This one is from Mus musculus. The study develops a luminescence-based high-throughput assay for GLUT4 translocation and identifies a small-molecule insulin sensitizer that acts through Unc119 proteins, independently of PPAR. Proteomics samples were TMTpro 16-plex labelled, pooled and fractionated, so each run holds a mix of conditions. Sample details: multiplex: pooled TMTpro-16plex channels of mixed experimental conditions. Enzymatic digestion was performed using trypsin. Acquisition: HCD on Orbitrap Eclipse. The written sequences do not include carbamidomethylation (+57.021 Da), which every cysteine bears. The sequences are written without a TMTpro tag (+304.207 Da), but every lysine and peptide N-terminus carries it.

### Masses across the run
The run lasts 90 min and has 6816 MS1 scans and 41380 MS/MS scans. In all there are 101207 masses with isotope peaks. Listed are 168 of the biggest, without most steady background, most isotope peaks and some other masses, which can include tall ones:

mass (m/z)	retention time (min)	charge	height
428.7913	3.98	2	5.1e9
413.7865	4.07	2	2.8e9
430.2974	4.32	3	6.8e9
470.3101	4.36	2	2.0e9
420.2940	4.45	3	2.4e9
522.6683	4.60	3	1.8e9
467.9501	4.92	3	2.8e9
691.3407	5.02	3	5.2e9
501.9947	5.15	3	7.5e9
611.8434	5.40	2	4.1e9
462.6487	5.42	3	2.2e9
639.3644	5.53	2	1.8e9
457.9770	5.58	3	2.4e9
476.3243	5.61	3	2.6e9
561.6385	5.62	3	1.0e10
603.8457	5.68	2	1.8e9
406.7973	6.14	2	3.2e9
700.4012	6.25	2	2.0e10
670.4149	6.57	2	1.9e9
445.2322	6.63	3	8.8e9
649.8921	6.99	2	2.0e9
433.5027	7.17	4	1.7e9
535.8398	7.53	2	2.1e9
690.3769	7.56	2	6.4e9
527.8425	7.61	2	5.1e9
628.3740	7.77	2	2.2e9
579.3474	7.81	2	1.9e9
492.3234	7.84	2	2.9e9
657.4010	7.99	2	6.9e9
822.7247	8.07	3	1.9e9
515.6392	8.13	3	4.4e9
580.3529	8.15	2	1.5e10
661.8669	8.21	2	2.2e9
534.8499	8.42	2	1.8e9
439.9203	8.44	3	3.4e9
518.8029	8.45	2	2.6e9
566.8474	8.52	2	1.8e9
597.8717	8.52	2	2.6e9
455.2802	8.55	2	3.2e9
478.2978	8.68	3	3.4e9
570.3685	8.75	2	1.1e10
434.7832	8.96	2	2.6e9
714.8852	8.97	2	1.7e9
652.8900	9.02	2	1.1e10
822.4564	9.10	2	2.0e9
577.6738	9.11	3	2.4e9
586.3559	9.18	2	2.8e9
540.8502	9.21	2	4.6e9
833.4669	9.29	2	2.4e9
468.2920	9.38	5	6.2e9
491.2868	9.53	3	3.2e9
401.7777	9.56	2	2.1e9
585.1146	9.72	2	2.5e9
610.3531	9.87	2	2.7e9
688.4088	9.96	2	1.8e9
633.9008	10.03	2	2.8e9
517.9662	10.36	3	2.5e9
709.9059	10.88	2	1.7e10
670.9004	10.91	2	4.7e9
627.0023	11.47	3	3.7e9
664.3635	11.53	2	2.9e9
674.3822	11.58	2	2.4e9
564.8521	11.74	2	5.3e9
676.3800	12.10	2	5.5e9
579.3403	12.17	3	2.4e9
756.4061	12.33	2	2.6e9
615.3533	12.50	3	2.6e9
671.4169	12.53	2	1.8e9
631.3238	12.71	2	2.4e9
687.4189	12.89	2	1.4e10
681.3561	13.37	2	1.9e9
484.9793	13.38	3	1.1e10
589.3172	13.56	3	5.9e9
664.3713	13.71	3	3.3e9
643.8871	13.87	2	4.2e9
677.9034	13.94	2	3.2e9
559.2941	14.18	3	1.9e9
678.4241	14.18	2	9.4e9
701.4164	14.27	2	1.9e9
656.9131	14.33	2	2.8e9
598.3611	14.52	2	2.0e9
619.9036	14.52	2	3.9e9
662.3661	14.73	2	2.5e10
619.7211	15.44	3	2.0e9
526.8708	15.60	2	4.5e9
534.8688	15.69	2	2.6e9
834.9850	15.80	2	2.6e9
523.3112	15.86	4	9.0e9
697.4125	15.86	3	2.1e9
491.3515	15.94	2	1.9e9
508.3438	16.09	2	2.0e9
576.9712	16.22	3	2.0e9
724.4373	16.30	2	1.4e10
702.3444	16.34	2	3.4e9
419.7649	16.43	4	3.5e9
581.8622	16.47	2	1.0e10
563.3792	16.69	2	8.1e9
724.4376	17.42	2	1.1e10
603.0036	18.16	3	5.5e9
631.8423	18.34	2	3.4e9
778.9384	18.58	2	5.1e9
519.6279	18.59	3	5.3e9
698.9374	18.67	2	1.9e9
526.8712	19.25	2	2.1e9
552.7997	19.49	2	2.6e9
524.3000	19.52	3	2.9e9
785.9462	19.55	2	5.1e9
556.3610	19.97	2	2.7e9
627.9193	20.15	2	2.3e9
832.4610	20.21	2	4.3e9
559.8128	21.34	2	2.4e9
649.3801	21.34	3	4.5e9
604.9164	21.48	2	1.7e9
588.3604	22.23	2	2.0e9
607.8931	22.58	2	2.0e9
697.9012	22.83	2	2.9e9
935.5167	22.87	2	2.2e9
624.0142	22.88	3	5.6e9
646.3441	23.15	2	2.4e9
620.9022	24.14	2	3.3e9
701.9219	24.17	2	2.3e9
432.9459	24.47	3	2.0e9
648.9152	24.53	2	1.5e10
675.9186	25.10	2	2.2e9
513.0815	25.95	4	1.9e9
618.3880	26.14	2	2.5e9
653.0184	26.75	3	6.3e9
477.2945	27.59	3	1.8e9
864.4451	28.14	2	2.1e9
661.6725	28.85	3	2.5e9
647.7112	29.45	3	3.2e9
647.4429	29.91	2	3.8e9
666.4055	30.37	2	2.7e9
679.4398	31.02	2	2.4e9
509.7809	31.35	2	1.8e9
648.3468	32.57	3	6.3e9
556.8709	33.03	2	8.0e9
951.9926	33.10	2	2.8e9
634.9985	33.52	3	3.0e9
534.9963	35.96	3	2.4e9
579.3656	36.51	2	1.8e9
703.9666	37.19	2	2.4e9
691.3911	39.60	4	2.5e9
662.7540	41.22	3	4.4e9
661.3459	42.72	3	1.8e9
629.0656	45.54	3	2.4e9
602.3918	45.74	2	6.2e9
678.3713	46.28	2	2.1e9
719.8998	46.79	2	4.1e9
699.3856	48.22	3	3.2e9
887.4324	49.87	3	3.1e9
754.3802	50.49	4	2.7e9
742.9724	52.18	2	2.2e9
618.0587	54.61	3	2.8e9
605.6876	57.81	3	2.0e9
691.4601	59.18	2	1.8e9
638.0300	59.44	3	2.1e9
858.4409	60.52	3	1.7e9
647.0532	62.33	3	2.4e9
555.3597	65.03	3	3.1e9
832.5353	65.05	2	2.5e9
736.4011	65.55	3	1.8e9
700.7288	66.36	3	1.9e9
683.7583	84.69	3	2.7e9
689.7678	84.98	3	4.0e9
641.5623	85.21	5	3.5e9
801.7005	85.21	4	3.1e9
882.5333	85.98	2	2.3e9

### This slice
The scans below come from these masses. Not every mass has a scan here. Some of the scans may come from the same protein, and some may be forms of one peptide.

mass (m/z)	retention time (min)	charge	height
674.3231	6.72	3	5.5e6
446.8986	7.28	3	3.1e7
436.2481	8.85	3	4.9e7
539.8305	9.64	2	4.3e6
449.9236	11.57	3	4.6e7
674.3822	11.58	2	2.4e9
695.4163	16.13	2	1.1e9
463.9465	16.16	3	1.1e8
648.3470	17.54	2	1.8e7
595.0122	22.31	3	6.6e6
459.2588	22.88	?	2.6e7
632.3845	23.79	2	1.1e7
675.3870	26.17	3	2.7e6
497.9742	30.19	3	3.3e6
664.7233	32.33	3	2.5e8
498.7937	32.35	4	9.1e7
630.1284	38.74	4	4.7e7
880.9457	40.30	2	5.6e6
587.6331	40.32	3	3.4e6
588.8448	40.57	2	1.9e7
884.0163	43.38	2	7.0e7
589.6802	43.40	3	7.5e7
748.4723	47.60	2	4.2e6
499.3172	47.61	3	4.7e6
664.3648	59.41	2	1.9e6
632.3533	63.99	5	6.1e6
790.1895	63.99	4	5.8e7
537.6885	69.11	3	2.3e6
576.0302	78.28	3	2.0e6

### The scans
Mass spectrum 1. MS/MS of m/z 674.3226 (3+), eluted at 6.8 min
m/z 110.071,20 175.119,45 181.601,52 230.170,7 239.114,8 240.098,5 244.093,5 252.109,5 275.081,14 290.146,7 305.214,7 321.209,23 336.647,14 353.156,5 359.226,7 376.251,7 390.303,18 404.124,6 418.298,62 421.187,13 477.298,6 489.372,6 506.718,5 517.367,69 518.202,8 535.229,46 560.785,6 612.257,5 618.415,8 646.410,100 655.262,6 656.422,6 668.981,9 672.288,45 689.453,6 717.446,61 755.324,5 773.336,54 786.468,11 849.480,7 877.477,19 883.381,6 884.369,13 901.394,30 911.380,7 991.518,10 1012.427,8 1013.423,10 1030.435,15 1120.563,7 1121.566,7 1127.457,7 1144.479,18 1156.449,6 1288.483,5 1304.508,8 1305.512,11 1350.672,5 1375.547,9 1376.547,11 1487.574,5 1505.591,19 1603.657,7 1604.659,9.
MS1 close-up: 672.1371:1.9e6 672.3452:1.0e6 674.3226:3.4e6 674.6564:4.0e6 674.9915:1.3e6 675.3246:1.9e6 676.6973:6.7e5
Peaks accounted for: y1 +R = 175.119 | y2 +D = 290.146 | y3 +M = 421.187 | y4 +N = 535.229 | y5 +H = 672.288 | y5^2 = 336.647 | y6 +T = 773.336 | y7 +Q = 901.394 | y8 +E = 1030.435 | y9 +N = 1144.479 | y10 +C = 1304.508 | y11 +A = 1375.547 | y13 +VE = 1603.657 | b1 +L = 418.298 | b2 +V = 517.367 | b3 +E = 646.410 | b4 +A = 717.446 | b5 +C = 877.477 | b6 +N = 991.518 | b7 +E = 1120.563 | y4-NH3 = 518.202 | y5-NH3 = 655.262 | y6-H2O = 755.324 | y7-H2O = 883.381 | y7-NH3 = 884.369 | y8-H2O = 1012.427 | y8-H2O^2 = 506.718 | y9-NH3 = 1127.457 | y12-NH3 = 1487.574 | a1 = 390.303 | a2 = 489.372 | a3 = 618.415 | a4 = 689.453 | a5 = 849.480 | internal TH = 239.114 | internal NE = 244.093 | internal HN = 252.109 | internal CN = 275.081 | internal THN = 353.156 | internal CNE = 404.124 | imm H = 110.071 | intact tag = 305.214 | b7+i = 1121.566 | y10+i = 1305.512 | y11+i = 1376.547 | y13+i = 1604.659
Candidates, best first: {"LVEACNEQTHNMDR": "99%"}

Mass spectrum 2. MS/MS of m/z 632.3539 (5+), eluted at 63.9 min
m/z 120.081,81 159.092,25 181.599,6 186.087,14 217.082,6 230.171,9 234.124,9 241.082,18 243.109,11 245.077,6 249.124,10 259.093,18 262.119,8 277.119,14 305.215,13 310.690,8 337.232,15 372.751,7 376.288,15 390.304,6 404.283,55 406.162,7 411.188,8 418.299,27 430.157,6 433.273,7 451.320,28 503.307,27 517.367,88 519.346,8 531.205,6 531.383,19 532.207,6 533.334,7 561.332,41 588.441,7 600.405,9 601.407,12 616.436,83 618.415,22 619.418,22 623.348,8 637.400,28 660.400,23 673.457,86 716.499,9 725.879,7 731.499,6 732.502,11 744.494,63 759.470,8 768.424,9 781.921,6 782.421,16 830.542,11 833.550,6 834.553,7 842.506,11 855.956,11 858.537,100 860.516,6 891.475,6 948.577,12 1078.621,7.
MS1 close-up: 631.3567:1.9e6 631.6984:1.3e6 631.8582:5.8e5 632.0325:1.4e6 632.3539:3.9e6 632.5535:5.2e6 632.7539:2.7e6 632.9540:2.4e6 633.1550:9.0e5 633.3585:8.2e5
Peaks accounted for: y1 +K = 451.320 | y2 +W = 637.400 | b2 +AG = 433.273 | b3 +Q = 561.332 | b4 +V = 660.400 | b5 +V = 759.470 | b6 +T = 860.516 | y2-NH3^2 = 310.690 | b6-H2O = 842.506 | a3 = 533.334 | imm W = 159.092 | intact tag = 305.215
Candidates, best first: {"AGQVVTIWASGAGATHSPPTDLVWK": "90%"}

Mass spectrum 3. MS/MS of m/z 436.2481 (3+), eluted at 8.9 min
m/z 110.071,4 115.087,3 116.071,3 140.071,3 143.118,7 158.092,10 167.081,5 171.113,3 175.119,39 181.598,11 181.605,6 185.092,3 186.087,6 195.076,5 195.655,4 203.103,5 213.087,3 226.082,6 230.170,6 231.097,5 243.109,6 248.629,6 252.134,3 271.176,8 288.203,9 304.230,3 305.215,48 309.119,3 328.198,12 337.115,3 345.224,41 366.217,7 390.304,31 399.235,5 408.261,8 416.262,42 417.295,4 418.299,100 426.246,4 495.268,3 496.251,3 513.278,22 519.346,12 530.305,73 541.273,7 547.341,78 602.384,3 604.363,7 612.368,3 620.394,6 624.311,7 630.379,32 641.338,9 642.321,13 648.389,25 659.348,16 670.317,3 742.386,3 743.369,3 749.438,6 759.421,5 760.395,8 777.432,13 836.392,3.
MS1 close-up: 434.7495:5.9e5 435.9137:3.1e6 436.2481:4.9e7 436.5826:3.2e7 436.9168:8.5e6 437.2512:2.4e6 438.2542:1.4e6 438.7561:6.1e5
Peaks accounted for: y1 +R = 175.119 | y2 +L = 288.203 | y3 +G = 345.224 | y4 +A = 416.262 | y5 +N = 530.305 | y6 +E = 659.348 | y7 +T = 760.395 | b1 +L = 418.299 | b2 +E = 547.341 | b3 +T = 648.389 | b4 +E = 777.432 | y1-NH3 = 158.092 | y2-NH3 = 271.176 | y3-NH3 = 328.198 | y4-NH3 = 399.235 | y5-NH3 = 513.278 | y6-H2O = 641.338 | y6-NH3 = 642.321 | y7-H2O = 742.386 | y7-NH3 = 743.369 | b3-H2O = 630.379 | b4-H2O = 759.421 | a1 = 390.304 | a2 = 519.346 | a3 = 620.394 | a4 = 749.438 | internal GL-CO = 143.118 | internal GL = 171.113 | internal NA = 186.087 | internal ET-CO = 203.103 | internal ET-H2O = 213.087 | internal ET = 231.097 | internal NAG = 243.109 | intact tag = 305.215
Candidates, best first: {"LETENAGLR": "99%"}

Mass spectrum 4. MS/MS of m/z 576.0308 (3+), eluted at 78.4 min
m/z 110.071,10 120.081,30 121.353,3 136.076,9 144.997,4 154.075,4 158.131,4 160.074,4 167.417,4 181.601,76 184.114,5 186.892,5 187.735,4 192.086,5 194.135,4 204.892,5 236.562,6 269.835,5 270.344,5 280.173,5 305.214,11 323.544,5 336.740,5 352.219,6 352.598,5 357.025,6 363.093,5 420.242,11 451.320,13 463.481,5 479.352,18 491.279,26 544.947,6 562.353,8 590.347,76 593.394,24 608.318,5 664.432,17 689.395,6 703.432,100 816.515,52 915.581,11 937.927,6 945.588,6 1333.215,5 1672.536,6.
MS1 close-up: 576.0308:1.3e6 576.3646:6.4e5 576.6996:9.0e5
Peaks accounted for: y1 +K = 451.320 | y3 +VN = 664.432 | b1 +D = 420.242 | b2 +A = 491.279 | b3 +V = 590.347 | b4 +L = 703.432 | b5 +L = 816.515 | b6 +V = 915.581 | a3 = 562.353 | imm F = 120.081 | intact tag = 305.214
Candidates, best first: {"DAVLLVFVNK": "99%"}

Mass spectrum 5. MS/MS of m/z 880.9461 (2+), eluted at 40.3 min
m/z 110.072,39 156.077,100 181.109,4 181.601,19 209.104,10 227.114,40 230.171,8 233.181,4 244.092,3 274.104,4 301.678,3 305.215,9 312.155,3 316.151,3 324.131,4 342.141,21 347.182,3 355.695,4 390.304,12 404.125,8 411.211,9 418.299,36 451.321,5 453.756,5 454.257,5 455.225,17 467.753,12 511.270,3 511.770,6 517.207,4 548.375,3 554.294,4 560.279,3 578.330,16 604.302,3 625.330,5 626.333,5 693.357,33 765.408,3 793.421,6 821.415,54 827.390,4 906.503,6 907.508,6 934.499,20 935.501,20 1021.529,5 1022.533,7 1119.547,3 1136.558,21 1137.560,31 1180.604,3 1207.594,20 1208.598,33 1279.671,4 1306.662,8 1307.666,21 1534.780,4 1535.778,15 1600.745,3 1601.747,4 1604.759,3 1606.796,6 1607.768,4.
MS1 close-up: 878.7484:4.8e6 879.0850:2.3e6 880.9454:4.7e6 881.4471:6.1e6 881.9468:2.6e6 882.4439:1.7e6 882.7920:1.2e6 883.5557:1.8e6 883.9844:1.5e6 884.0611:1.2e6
Peaks accounted for: y1 +H = 156.077 | y2 +A = 227.114 | y3 +D = 342.141 | y4 +L = 455.225 | y5 +V = 554.294 | y6 +A = 625.330 | y8 +SD = 827.390 | b1 +I = 418.299 | b2 +C = 578.330 | b3 +D = 693.357 | b4 +Q = 821.415 | b5 +I = 934.499 | b6 +S = 1021.529 | b7 +D = 1136.558 | b8 +A = 1207.594 | b9 +V = 1306.662 | b11 +LD = 1534.780 | y2-H2O = 209.104 | y3-H2O = 324.131 | a1 = 390.304 | a4 = 793.421 | a5 = 906.503 | internal DQ = 244.092 | internal SDA = 274.104 | internal ISD = 316.151 | internal CDQ = 404.125 | internal CDQI = 517.207 | imm H = 110.072 | intact tag = 305.215 | a5+i = 907.508 | b5+i = 935.501
Candidates, best first: {"ICDQISDAVLDAH": "99%"}

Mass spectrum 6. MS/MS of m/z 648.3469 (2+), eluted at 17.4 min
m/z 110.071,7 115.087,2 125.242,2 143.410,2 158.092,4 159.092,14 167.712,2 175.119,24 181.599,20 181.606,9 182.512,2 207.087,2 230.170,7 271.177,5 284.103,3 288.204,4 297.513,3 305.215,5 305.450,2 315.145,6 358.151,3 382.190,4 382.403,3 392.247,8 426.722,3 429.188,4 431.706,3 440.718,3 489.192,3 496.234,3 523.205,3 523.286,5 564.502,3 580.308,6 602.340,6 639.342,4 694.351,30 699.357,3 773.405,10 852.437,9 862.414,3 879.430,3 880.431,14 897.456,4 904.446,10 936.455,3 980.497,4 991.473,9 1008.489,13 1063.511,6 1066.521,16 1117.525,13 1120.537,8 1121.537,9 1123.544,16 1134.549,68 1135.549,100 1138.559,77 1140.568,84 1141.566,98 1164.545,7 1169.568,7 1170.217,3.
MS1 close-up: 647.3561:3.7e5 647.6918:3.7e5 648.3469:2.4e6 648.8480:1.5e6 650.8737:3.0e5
Peaks accounted for: y1 +R = 175.119 | y2 +I = 288.204 | y4 +WQ = 602.340 | y6 +GN = 773.405 | y7 +M = 904.446 | b1 +S = 392.247 | b2 +M = 523.286 | b3 +G = 580.308 | b4 +N = 694.351 | b5 +W = 880.431 | b6 +Q = 1008.489 | y1-NH3 = 158.092 | y2-NH3 = 271.177 | y5-NH3 = 699.357 | b5-H2O = 862.414 | a5 = 852.437 | a6 = 980.497 | parent-H2O^2 = 639.342 | internal GNW = 358.151 | internal NWQ = 429.188 | internal MGNW = 489.192 | imm W = 159.092 | intact tag = 305.215
Candidates, best first: {"SMGNWQIR": "99%"}

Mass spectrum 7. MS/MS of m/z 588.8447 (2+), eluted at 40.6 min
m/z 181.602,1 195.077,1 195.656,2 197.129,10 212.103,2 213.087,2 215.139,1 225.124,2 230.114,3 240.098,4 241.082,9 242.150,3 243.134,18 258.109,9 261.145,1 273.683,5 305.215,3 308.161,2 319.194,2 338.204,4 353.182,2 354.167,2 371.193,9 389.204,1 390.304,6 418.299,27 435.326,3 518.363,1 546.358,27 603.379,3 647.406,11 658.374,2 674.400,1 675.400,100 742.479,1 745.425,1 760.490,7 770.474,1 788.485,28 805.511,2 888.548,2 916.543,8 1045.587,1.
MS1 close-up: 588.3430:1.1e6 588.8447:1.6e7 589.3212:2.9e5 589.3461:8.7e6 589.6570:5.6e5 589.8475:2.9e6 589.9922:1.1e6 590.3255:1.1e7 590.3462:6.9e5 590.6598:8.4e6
Peaks accounted for: y2 +EL = 261.145 | y3 +Q = 389.204 | b1 +L = 418.299 | b4 +ADA = 675.400 | b5 +L = 788.485 | b6 +Q = 916.543 | b7 +E = 1045.587 | y2-H2O = 243.134 | y3-H2O = 371.193 | b5-H2O = 770.474 | a1 = 390.304 | a4 = 647.406 | a5 = 760.490 | a6 = 888.548 | internal QE-CO = 230.114 | internal QE-H2O = 240.098 | internal LQ = 242.150 | internal QE = 258.109 | intact tag = 305.215
Candidates, best first: {"LADALQEL": "98%"}

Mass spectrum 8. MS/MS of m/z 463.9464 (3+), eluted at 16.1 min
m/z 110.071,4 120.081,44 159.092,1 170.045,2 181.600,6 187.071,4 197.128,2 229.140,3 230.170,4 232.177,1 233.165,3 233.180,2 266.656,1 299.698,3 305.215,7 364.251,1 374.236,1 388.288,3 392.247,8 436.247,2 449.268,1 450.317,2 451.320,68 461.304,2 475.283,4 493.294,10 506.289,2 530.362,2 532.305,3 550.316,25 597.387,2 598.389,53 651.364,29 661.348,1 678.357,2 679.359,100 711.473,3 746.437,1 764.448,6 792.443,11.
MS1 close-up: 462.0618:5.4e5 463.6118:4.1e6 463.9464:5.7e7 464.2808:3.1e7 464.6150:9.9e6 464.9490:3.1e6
Peaks accounted for: y1 +K = 451.320 | y2 +F = 598.389 | y2^2 = 299.698 | y3 +I = 711.473 | y5^2 +GE = 449.268 | b1 +S = 392.247 | b2 +T = 493.294 | b3 +G = 550.316 | b4 +E = 679.359 | b5 +I = 792.443 | b2-H2O = 475.283 | b3-H2O = 532.305 | b4-H2O = 661.348 | a1 = 364.251 | a4 = 651.364 | a5 = 764.448 | internal GE = 187.071 | imm F = 120.081 | intact tag = 305.215
Candidates, best first: {"STGEIFK": "99%"}

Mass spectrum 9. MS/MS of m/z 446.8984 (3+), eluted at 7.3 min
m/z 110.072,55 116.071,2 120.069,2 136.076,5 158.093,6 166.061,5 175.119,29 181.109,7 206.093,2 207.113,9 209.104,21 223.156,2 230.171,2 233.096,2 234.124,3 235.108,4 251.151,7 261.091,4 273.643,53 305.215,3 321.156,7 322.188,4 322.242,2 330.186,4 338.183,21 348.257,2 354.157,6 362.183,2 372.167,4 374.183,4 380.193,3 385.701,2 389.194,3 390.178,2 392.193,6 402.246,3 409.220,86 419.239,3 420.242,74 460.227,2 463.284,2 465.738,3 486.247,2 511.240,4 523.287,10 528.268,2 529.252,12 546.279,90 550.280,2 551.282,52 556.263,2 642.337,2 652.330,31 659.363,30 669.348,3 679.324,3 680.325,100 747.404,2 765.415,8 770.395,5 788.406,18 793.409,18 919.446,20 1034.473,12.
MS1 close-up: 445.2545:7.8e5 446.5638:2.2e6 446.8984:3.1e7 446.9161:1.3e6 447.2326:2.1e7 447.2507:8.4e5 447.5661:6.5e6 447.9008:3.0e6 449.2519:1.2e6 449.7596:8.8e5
Peaks accounted for: y1 +R = 175.119 | y2 +Y = 338.183 | y3 +A = 409.220 | y4 +H = 546.279 | y4^2 = 273.643 | y5 +I = 659.363 | y5^2 = 330.186 | y6 +E = 788.406 | y7 +M = 919.446 | y7^2 = 460.227 | b1 +D = 420.242 | b2 +M = 551.282 | b3 +E = 680.325 | b4 +I = 793.409 | b5^2 +H = 465.738 | y1-NH3 = 158.093 | y2-NH3 = 321.156 | y3-NH3 = 392.193 | y4-H2O = 528.268 | y4-NH3 = 529.252 | y5-NH3 = 642.337 | y6-H2O = 770.395 | y6-H2O^2 = 385.701 | a2 = 523.287 | a3 = 652.330 | a4 = 765.415 | internal HA-CO = 181.109 | internal AY-CO = 207.113 | internal HA = 209.104 | internal IH-CO = 223.156 | internal ME-CO = 233.096 | internal AY = 235.108 | internal IH = 251.151 | internal ME = 261.091 | internal IHA = 322.188 | internal EIH-H2O = 362.183 | internal HAY = 372.167 | internal EIH = 380.193 | imm H = 110.072 | imm Y = 136.076 | intact tag = 305.215
Candidates, best first: {"DMEIHAYR": "99%"}

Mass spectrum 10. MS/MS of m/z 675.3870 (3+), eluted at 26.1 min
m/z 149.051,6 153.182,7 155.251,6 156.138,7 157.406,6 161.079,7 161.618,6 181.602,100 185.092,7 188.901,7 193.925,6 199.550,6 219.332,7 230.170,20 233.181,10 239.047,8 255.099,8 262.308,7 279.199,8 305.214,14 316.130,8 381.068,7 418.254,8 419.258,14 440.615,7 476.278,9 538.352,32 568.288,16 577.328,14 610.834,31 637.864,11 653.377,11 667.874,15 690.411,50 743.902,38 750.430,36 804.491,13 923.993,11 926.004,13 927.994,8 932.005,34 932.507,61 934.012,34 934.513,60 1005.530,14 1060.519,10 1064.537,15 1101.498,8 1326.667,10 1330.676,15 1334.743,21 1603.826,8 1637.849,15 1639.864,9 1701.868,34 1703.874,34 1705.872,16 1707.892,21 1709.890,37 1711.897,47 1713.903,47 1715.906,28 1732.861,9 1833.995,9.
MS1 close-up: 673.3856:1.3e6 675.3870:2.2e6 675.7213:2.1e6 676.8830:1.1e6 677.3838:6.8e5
Peaks accounted for: y2 +SK = 538.352 | y3 +D = 653.377 | y4 +P = 750.430 | y8 = 1334.743 | y8^2 = 667.874 | b1 +N = 419.258 | b2 +G = 476.278 | b3 +T = 577.328 | b4 +L = 690.411 | b6 +PW(diox) = 1005.530 | b8^2 +LR = 637.864 | b10^2 +PD = 743.902 | y7-NH3^2 = 610.834 | intact tag = 305.214
Candidates, best first: {"NGTLPW(diox)LRPDSK": "85%", "anything else": "15%"}

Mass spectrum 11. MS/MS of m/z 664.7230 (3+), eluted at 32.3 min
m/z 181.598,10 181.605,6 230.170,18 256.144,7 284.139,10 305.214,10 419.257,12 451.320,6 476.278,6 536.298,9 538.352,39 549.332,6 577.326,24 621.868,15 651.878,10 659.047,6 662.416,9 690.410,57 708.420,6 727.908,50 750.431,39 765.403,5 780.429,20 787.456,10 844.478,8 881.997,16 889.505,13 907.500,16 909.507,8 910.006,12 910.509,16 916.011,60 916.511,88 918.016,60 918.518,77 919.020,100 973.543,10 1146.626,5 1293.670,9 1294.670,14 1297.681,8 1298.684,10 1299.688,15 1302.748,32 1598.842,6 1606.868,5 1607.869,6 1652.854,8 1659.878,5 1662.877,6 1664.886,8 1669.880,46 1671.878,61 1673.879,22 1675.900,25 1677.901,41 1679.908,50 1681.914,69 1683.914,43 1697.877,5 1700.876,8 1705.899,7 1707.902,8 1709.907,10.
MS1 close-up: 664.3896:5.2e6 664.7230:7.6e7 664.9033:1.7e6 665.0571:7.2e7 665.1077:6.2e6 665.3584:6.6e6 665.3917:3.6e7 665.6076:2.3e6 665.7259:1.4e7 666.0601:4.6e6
Compared with scan 10, the neutral mass is about 31.99 Da lighter. The peaks in common include scan 10's b1, b2, b3, b4, y2 and y4. Shifted by that mass, divided by the ion's charge: that scan's b6 to 973.543, b8^2 to 621.868, b10^2 to 727.908, y8 to 1302.748, y8^2 to 651.878.
Peaks accounted for: y1 +K = 451.320 | y2 +S = 538.352 | y4 +PD = 750.431 | y8 = 1302.748 | y8^2 = 651.878 | y9^2 +L = 708.420 | b1 +N = 419.257 | b2 +G = 476.278 | b3 +T = 577.326 | b4 +L = 690.410 | b5 +P = 787.456 | b6 +W = 973.543 | b8^2 +LR = 621.868 | b10^2 +PD = 727.908 | y5-NH3 = 889.505 | a3 = 549.332 | a4 = 662.416 | parent-NH3^3 = 659.047 | internal PWLRPD = 765.403 | intact tag = 305.214
Candidates, best first: {"NGTLPWLRPDSK": "99%"}

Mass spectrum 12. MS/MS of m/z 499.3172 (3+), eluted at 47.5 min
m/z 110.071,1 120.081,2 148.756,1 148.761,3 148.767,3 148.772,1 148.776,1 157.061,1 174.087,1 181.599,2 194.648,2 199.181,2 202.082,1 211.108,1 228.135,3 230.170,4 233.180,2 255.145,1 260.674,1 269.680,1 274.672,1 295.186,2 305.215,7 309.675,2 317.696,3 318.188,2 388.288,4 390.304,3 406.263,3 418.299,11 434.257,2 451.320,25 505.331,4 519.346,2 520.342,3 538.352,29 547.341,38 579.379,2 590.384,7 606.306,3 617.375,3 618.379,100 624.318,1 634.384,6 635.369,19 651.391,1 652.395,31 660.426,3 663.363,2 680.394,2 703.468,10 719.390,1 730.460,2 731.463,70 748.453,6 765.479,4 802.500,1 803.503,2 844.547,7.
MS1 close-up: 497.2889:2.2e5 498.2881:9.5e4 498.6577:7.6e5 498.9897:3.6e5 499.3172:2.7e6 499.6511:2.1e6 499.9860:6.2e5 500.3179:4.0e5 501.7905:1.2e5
Peaks accounted for: y1 +K = 451.320 | y2 +S = 538.352 | y2^2 = 269.680 | y3 +N = 652.395 | y4 +L = 765.479 | b1 +L = 418.299 | b2 +E = 547.341 | b3 +A = 618.379 | b4 +L = 731.463 | b5 +L = 844.547 | y2-H2O = 520.342 | y2-H2O^2 = 260.674 | y3-H2O = 634.384 | y3-NH3 = 635.369 | y3-H2O^2 = 317.696 | y3-NH3^2 = 318.188 | y4-NH3 = 748.453 | a1 = 390.304 | a2 = 519.346 | a3 = 590.384 | a4 = 703.468 | internal NS-CO = 174.087 | internal NS = 202.082 | internal LN = 228.135 | intact tag = 305.215
Candidates, best first: {"LEALLNSK": "99%"}

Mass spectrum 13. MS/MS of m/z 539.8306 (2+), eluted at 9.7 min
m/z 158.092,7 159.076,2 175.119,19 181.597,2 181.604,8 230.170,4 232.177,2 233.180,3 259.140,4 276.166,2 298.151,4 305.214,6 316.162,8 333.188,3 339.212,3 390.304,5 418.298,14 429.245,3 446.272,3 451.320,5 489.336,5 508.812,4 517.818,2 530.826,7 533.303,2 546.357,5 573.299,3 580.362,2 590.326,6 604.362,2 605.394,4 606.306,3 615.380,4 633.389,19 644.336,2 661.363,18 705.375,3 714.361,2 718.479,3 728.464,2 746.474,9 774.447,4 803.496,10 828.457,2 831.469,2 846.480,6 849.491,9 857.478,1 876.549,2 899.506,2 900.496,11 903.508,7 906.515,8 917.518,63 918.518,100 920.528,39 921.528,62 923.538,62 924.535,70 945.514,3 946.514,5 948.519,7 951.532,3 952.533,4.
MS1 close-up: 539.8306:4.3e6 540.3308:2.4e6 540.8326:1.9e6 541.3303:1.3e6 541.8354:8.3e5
Peaks accounted for: y1 +R = 175.119 | y2 +T = 276.166 | y3 +G = 333.188 | y4 +L = 446.272 | y5 +S = 533.303 | y6 +G = 590.326 | y7 +A = 661.363 | b1 +L = 418.298 | b2 +A = 489.336 | b3 +G = 546.357 | b4 +S = 633.389 | b5 +L = 746.474 | b6 +G = 803.496 | y1-NH3 = 158.092 | y2-NH3 = 259.140 | y3-NH3 = 316.162 | y4-NH3 = 429.245 | y6-NH3 = 573.299 | y7-NH3 = 644.336 | b4-H2O = 615.380 | b5-H2O = 728.464 | a1 = 390.304 | a4 = 605.394 | a5 = 718.479 | parent-H2O^2 = 530.826 | intact tag = 305.214
Candidates, best first: {"LAGSLGTR": "99%"}

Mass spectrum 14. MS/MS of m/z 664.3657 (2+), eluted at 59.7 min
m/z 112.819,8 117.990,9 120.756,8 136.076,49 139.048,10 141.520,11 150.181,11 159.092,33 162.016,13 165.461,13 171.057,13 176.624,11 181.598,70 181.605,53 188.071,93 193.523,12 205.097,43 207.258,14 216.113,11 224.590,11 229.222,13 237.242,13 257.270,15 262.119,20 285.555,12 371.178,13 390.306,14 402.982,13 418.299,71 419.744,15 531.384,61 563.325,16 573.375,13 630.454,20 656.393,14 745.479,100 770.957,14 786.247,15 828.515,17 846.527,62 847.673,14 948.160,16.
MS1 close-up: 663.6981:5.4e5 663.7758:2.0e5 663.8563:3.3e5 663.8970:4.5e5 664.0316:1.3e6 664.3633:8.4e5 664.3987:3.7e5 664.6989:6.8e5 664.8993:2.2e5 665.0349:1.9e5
Peaks accounted for: y1 +W = 205.097 | y2 +G = 262.119 | b1 +I = 418.299 | b2 +I = 531.384 | b3 +V = 630.454 | b4 +D = 745.479 | b5 +T = 846.527 | b5-H2O = 828.515 | a1 = 390.306 | imm Y = 136.076 | imm W = 159.092
Candidates, best first: {"IIVDTYGGW": "99%"}

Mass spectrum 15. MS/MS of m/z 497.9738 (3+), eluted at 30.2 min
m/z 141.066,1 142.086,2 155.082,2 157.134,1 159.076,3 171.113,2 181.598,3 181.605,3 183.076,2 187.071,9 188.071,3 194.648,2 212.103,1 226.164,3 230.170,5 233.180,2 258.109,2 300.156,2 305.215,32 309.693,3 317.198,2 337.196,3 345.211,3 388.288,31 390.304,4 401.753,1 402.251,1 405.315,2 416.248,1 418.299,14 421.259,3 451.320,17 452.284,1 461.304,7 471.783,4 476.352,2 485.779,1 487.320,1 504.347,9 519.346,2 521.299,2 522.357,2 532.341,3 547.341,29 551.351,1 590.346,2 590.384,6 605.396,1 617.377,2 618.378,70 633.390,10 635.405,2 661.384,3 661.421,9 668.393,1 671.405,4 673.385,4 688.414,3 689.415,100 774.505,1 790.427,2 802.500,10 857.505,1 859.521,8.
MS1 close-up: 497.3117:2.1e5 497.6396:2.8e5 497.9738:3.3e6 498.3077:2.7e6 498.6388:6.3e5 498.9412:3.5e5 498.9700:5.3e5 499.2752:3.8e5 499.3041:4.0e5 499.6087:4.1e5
Peaks accounted for: y1 +K = 451.320 | y1^2 = 226.164 | y2 +A = 522.357 | y3 +E(-h2o) = 633.390 | y3^2 = 317.198 | y5^2 +LG = 402.251 | b1 +L = 418.299 | b2 +E = 547.341 | b3 +A = 618.378 | b4 +A = 689.415 | b5 +L = 802.500 | b6 +G = 859.521 | y2-H2O = 504.347 | y4-NH3 = 673.385 | y4-NH3^2 = 337.196 | y6-NH3 = 857.505 | b4-H2O = 671.405 | a1 = 390.304 | a2 = 519.346 | a3 = 590.384 | a4 = 661.421 | a5 = 774.505 | internal E(-h2o)A-CO = 155.082 | internal LG = 171.113 | internal E(-h2o)A = 183.076 | intact tag = 305.215
Candidates, best first: {"LEAALGE(-h2o)AK": "90%"}

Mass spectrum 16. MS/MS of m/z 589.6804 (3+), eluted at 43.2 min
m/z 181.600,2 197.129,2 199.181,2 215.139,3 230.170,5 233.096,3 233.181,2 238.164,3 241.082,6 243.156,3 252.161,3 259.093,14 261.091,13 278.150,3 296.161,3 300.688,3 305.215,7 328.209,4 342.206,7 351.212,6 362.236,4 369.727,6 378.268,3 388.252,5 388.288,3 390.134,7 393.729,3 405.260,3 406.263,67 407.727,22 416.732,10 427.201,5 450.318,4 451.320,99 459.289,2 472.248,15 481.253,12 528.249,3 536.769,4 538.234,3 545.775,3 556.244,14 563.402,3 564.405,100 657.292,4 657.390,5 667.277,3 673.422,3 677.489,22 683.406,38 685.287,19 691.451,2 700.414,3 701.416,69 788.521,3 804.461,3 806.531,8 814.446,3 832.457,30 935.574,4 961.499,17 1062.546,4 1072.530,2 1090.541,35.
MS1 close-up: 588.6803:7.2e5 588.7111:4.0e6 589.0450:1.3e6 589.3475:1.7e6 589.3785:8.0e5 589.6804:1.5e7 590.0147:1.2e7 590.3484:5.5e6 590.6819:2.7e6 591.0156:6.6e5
Peaks accounted for: y1 +K = 451.320 | y2 +L = 564.405 | y3 +I = 677.489 | y4 +E = 806.531 | y5 +E = 935.574 | b1 +T = 406.263 | b4 +PPT = 701.416 | b5 +M = 832.457 | b6 +E = 961.499 | b7 +E = 1090.541 | y4-H2O = 788.521 | y5-H2O^2 = 459.289 | b4-H2O = 683.406 | b5-H2O = 814.446 | b7-H2O = 1072.530 | a1 = 378.268 | a4 = 673.422 | a5 = 804.461 | a7 = 1062.546 | internal TM = 233.096 | internal EE-H2O = 241.082 | internal EE = 259.093 | internal ME = 261.091 | internal PPT-H2O = 278.150 | internal PPT = 296.161 | internal MEE = 390.134 | internal PPTM = 427.201 | internal PPTME = 556.244 | internal PPTMEE = 685.287 | intact tag = 305.215
Candidates, best first: {"TPPTMEEILK": "99%"}

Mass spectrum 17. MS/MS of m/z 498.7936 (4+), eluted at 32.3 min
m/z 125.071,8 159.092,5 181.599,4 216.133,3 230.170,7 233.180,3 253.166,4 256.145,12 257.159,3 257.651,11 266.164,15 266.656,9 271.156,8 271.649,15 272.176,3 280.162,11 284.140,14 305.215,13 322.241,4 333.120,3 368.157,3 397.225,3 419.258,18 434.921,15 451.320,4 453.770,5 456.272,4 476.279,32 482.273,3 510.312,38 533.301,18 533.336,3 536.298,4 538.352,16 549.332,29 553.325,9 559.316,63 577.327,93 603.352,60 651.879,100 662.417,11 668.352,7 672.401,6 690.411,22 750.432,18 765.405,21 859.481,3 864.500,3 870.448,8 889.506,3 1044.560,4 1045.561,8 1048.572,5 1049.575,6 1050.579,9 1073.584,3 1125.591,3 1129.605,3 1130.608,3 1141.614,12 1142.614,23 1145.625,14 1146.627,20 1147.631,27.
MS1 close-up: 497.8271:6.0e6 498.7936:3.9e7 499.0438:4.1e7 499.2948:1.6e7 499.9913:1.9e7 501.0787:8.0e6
Same neutral mass as scan 11, at another charge and at about the same time. The peaks in common include scan 11's b1, b2, b3, b4, y1, y2, y4 and y8^2.
Peaks accounted for: y1 +K = 451.320 | y2 +S = 538.352 | y4 +PD = 750.432 | y5^2 +R = 453.770 | y6^2 +L = 510.312 | y7^2 +W = 603.352 | y8^2 +P = 651.879 | y8^3 = 434.921 | b1 +N = 419.258 | b2 +G = 476.279 | b3 +T = 577.327 | b4 +L = 690.411 | y5-NH3 = 889.506 | b3-H2O = 559.316 | b4-H2O = 672.401 | a3 = 549.332 | a4 = 662.417 | internal PW-CO = 256.145 | internal PW = 284.140 | internal LPW = 397.225 | internal WLR = 456.272 | internal LRPD = 482.273 | internal PWLR = 553.325 | internal PWLRPD = 765.405 | imm W = 159.092 | intact tag = 305.215
Candidates, best first: {"NGTLPWLRPDSK": "99%"}

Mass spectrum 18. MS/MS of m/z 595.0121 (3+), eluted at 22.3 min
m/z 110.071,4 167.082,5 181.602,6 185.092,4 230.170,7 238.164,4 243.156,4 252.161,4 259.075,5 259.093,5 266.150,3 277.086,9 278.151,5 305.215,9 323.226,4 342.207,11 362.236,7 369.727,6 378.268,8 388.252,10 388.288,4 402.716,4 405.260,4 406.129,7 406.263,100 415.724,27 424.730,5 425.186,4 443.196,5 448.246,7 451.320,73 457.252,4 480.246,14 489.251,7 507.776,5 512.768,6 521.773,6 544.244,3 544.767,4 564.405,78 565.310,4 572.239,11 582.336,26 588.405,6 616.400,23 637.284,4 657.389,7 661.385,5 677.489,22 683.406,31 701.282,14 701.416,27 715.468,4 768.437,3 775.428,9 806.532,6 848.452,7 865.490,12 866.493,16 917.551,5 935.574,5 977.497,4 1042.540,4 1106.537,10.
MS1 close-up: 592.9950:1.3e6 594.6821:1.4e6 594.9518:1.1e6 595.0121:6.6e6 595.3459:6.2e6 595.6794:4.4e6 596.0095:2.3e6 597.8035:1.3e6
Relative to scan 16, this peptide measures about 16.00 Da heavier. Shared peaks include that scan's b1, b4, y1, y2, y3, y4 and y5. Moved by the same mass: scan 16's b5 to 848.452, b6 to 977.497, b7 to 1106.537.
Peaks accounted for: y1 +K = 451.320 | y2 +L = 564.405 | y3 +I = 677.489 | y4 +E = 806.532 | y5 +E = 935.574 | b1 +T = 406.263 | b4 +PPT = 701.416 | b5 +M(ox) = 848.452 | b6 +E = 977.497 | b7 +E = 1106.537 | b4-H2O = 683.406 | b7-CH4SO = 1042.540 | a1 = 378.268 | internal M(ox)E-H2O = 259.075 | internal EE = 259.093 | internal M(ox)E = 277.086 | internal M(ox)EE = 406.129 | internal PPTM(ox) = 443.196 | internal PPTM(ox)E = 572.239 | internal PPTM(ox)EE = 701.282 | intact tag = 305.215
Candidates, best first: {"TPPTM(ox)EEILK": "99%"}

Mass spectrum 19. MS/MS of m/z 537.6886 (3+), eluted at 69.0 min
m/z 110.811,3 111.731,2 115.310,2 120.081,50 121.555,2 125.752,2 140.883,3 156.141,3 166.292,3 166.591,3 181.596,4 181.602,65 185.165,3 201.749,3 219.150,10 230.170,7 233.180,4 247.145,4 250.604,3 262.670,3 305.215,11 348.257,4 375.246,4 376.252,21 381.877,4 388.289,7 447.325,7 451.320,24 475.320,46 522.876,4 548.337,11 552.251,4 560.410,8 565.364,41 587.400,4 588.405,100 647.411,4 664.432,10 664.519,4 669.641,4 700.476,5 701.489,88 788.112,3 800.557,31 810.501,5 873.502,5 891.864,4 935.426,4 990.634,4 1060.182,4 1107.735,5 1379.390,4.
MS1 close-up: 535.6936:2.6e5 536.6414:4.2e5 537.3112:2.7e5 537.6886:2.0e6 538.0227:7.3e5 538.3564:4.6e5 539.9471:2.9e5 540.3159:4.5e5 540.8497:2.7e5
Relative to scan 4, this peptide measures about 115.03 Da lighter. Recurring here: scan 4's y1 and y3. Shifted by that mass: that scan's b2 to 376.252 (b1 here), b3 to 475.320 (b2 here), b4 to 588.405 (b3 here), b5 to 701.489 (b4 here), b6 to 800.557 (b5 here).
Peaks accounted for: y1 +K = 451.320 | y2 +N = 565.364 | y3 +V = 664.432 | b1 +A = 376.252 | b2 +V = 475.320 | b3 +L = 588.405 | b4 +L = 701.489 | b5 +V = 800.557 | y2-NH3 = 548.337 | y3-NH3 = 647.411 | a1 = 348.257 | a2 = 447.325 | a3 = 560.410 | internal VF-CO = 219.150 | internal VF = 247.145 | imm F = 120.081 | intact tag = 305.215
Candidates, best first: {"AVLLVFVNK": "99%"}

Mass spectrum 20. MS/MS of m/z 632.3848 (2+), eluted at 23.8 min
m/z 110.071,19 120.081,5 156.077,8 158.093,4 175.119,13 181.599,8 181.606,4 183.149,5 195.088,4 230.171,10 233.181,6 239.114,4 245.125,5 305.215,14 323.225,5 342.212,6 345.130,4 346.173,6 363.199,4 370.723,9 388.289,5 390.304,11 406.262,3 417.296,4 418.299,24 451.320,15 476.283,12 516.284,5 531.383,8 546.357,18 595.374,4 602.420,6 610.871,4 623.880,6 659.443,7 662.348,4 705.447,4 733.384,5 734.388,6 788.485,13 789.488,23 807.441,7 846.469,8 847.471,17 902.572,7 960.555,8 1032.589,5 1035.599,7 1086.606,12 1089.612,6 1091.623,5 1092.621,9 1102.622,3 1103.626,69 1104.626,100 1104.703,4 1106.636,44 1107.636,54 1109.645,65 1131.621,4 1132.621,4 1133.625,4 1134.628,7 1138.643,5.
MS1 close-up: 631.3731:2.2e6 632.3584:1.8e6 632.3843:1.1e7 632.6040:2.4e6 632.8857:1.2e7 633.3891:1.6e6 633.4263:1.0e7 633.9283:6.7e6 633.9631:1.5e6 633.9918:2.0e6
Peaks accounted for: y1 +R = 175.119 | y3 +TS = 363.199 | y4 +I = 476.283 | y6 +GE = 662.348 | y7 +A = 733.384 | y8 +L = 846.469 | b1 +L = 418.299 | b2 +L = 531.383 | b3 +A = 602.420 | b4 +G = 659.443 | b5 +E = 788.485 | y1-NH3 = 158.093 | y2-NH3 = 245.125 | y3-NH3 = 346.173 | a1 = 390.304 | intact tag = 305.215
Candidates, best first: {"LLAGEITSR": "99%"}

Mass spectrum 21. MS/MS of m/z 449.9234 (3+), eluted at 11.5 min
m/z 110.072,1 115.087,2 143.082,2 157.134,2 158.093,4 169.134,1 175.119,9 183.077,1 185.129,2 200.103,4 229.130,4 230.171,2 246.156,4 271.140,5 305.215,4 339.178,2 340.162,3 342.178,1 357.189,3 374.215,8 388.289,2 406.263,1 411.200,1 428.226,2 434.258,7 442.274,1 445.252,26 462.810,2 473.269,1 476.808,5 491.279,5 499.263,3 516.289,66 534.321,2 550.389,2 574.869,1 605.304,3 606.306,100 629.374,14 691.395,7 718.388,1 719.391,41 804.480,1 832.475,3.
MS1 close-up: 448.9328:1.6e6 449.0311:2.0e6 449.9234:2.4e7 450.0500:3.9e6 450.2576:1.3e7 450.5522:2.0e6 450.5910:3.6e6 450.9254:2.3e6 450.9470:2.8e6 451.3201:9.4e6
Peaks accounted for: y1 +R = 175.119 | y2 +A = 246.156 | y3 +Q = 374.215 | y4 +A = 445.252 | y5 +A = 516.289 | y6 +L = 629.374 | b1 +E = 434.258 | b2 +G = 491.279 | b3 +D = 606.306 | b4 +L = 719.391 | b5 +L = 832.475 | y1-NH3 = 158.093 | y2-NH3 = 229.130 | y3-NH3 = 357.189 | y4-NH3 = 428.226 | y5-NH3 = 499.263 | b2-H2O = 473.269 | a1 = 406.263 | a4 = 691.395 | a5 = 804.480 | internal AA-CO = 115.087 | internal AA = 143.082 | internal LA-CO = 157.134 | internal LA = 185.129 | internal AQ = 200.103 | internal AAQ = 271.140 | internal AAQA = 342.178 | intact tag = 305.215
Candidates, best first: {"EGDLLAAQAR": "99%"}

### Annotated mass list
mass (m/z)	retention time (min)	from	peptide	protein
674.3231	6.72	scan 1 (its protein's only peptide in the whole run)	LVEACNEQTHNMDR	Mtmr9 (rests on one peptide)
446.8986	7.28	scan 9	DMEIHAYR	Lmna
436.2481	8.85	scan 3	LETENAGLR	Lmna
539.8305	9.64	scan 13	LAGSLGTR	Cast
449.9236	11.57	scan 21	EGDLLAAQAR	Lmna
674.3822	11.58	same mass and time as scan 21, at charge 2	EGDLLAAQAR	Lmna
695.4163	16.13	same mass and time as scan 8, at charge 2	STGEIFK	Cast
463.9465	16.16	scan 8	STGEIFK	Cast
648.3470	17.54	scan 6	SMGNWQIR	Lmna
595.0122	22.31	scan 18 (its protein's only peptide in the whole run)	TPPTM(ox)EEILK	Ndufaf2 (rests on one peptide)
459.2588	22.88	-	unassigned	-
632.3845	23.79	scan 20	LLAGEITSR	Mat2a
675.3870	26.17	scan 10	NGTLPW(diox)LRPDSK	Mat2a
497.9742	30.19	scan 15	LEAALGE(-h2o)AK	Lmna
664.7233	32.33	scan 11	NGTLPWLRPDSK	Mat2a
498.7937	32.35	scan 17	NGTLPWLRPDSK	Mat2a
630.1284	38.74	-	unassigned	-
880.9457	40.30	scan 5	ICDQISDAVLDAH	Mat2a (or a close relative)
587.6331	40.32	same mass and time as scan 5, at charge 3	ICDQISDAVLDAH	Mat2a (or a close relative)
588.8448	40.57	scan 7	LADALQEL	Lmna
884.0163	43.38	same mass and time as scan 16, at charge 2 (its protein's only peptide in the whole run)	TPPTMEEILK	Ndufaf2 (rests on one peptide)
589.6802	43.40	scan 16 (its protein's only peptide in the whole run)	TPPTMEEILK	Ndufaf2 (rests on one peptide)
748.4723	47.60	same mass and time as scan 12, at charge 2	LEALLNSK	Lmna
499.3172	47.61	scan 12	LEALLNSK	Lmna
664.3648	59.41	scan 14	IIVDTYGGW	Mat2a (or a close relative)
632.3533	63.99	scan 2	AGQVVTIWASGAGATHSPPTDLVWK	Lmna
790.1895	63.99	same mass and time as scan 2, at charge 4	AGQVVTIWASGAGATHSPPTDLVWK	Lmna
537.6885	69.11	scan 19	AVLLVFVNK	Arf2
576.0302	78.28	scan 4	DAVLLVFVNK	Arf2

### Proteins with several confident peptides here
- Scans 2, 3, 6, 7, 9, 12, 15 and 21: 8 peptides of Prelamin-A/C (Lmna, P48678). These scans cover residues 52-60, 124-133, 137-144, 172-180, 241-248, 370-377, 463-470 and 491-515 of its 665 residues.
- Scans 4 and 19: 2 peptides of ADP-ribosylation factor 2 (Arf2, Q8BSL7). These scans cover residues 118-127 of its 181 residues.
- Scans 5, 10, 11, 14, 17 and 20: 4 peptides of S-adenosylmethionine synthase isoform type-2 (Mat2a, Q3THS6). These scans cover residues 33-45, 66-74, 170-181 and 266-274 of its 395 residues. 2 of the peptides could also come from a close relative.
- Scans 8 and 13: 2 peptides of Calpastatin (Cast, P51125). These scans cover residues 335-341 and 515-522 of its 788 residues.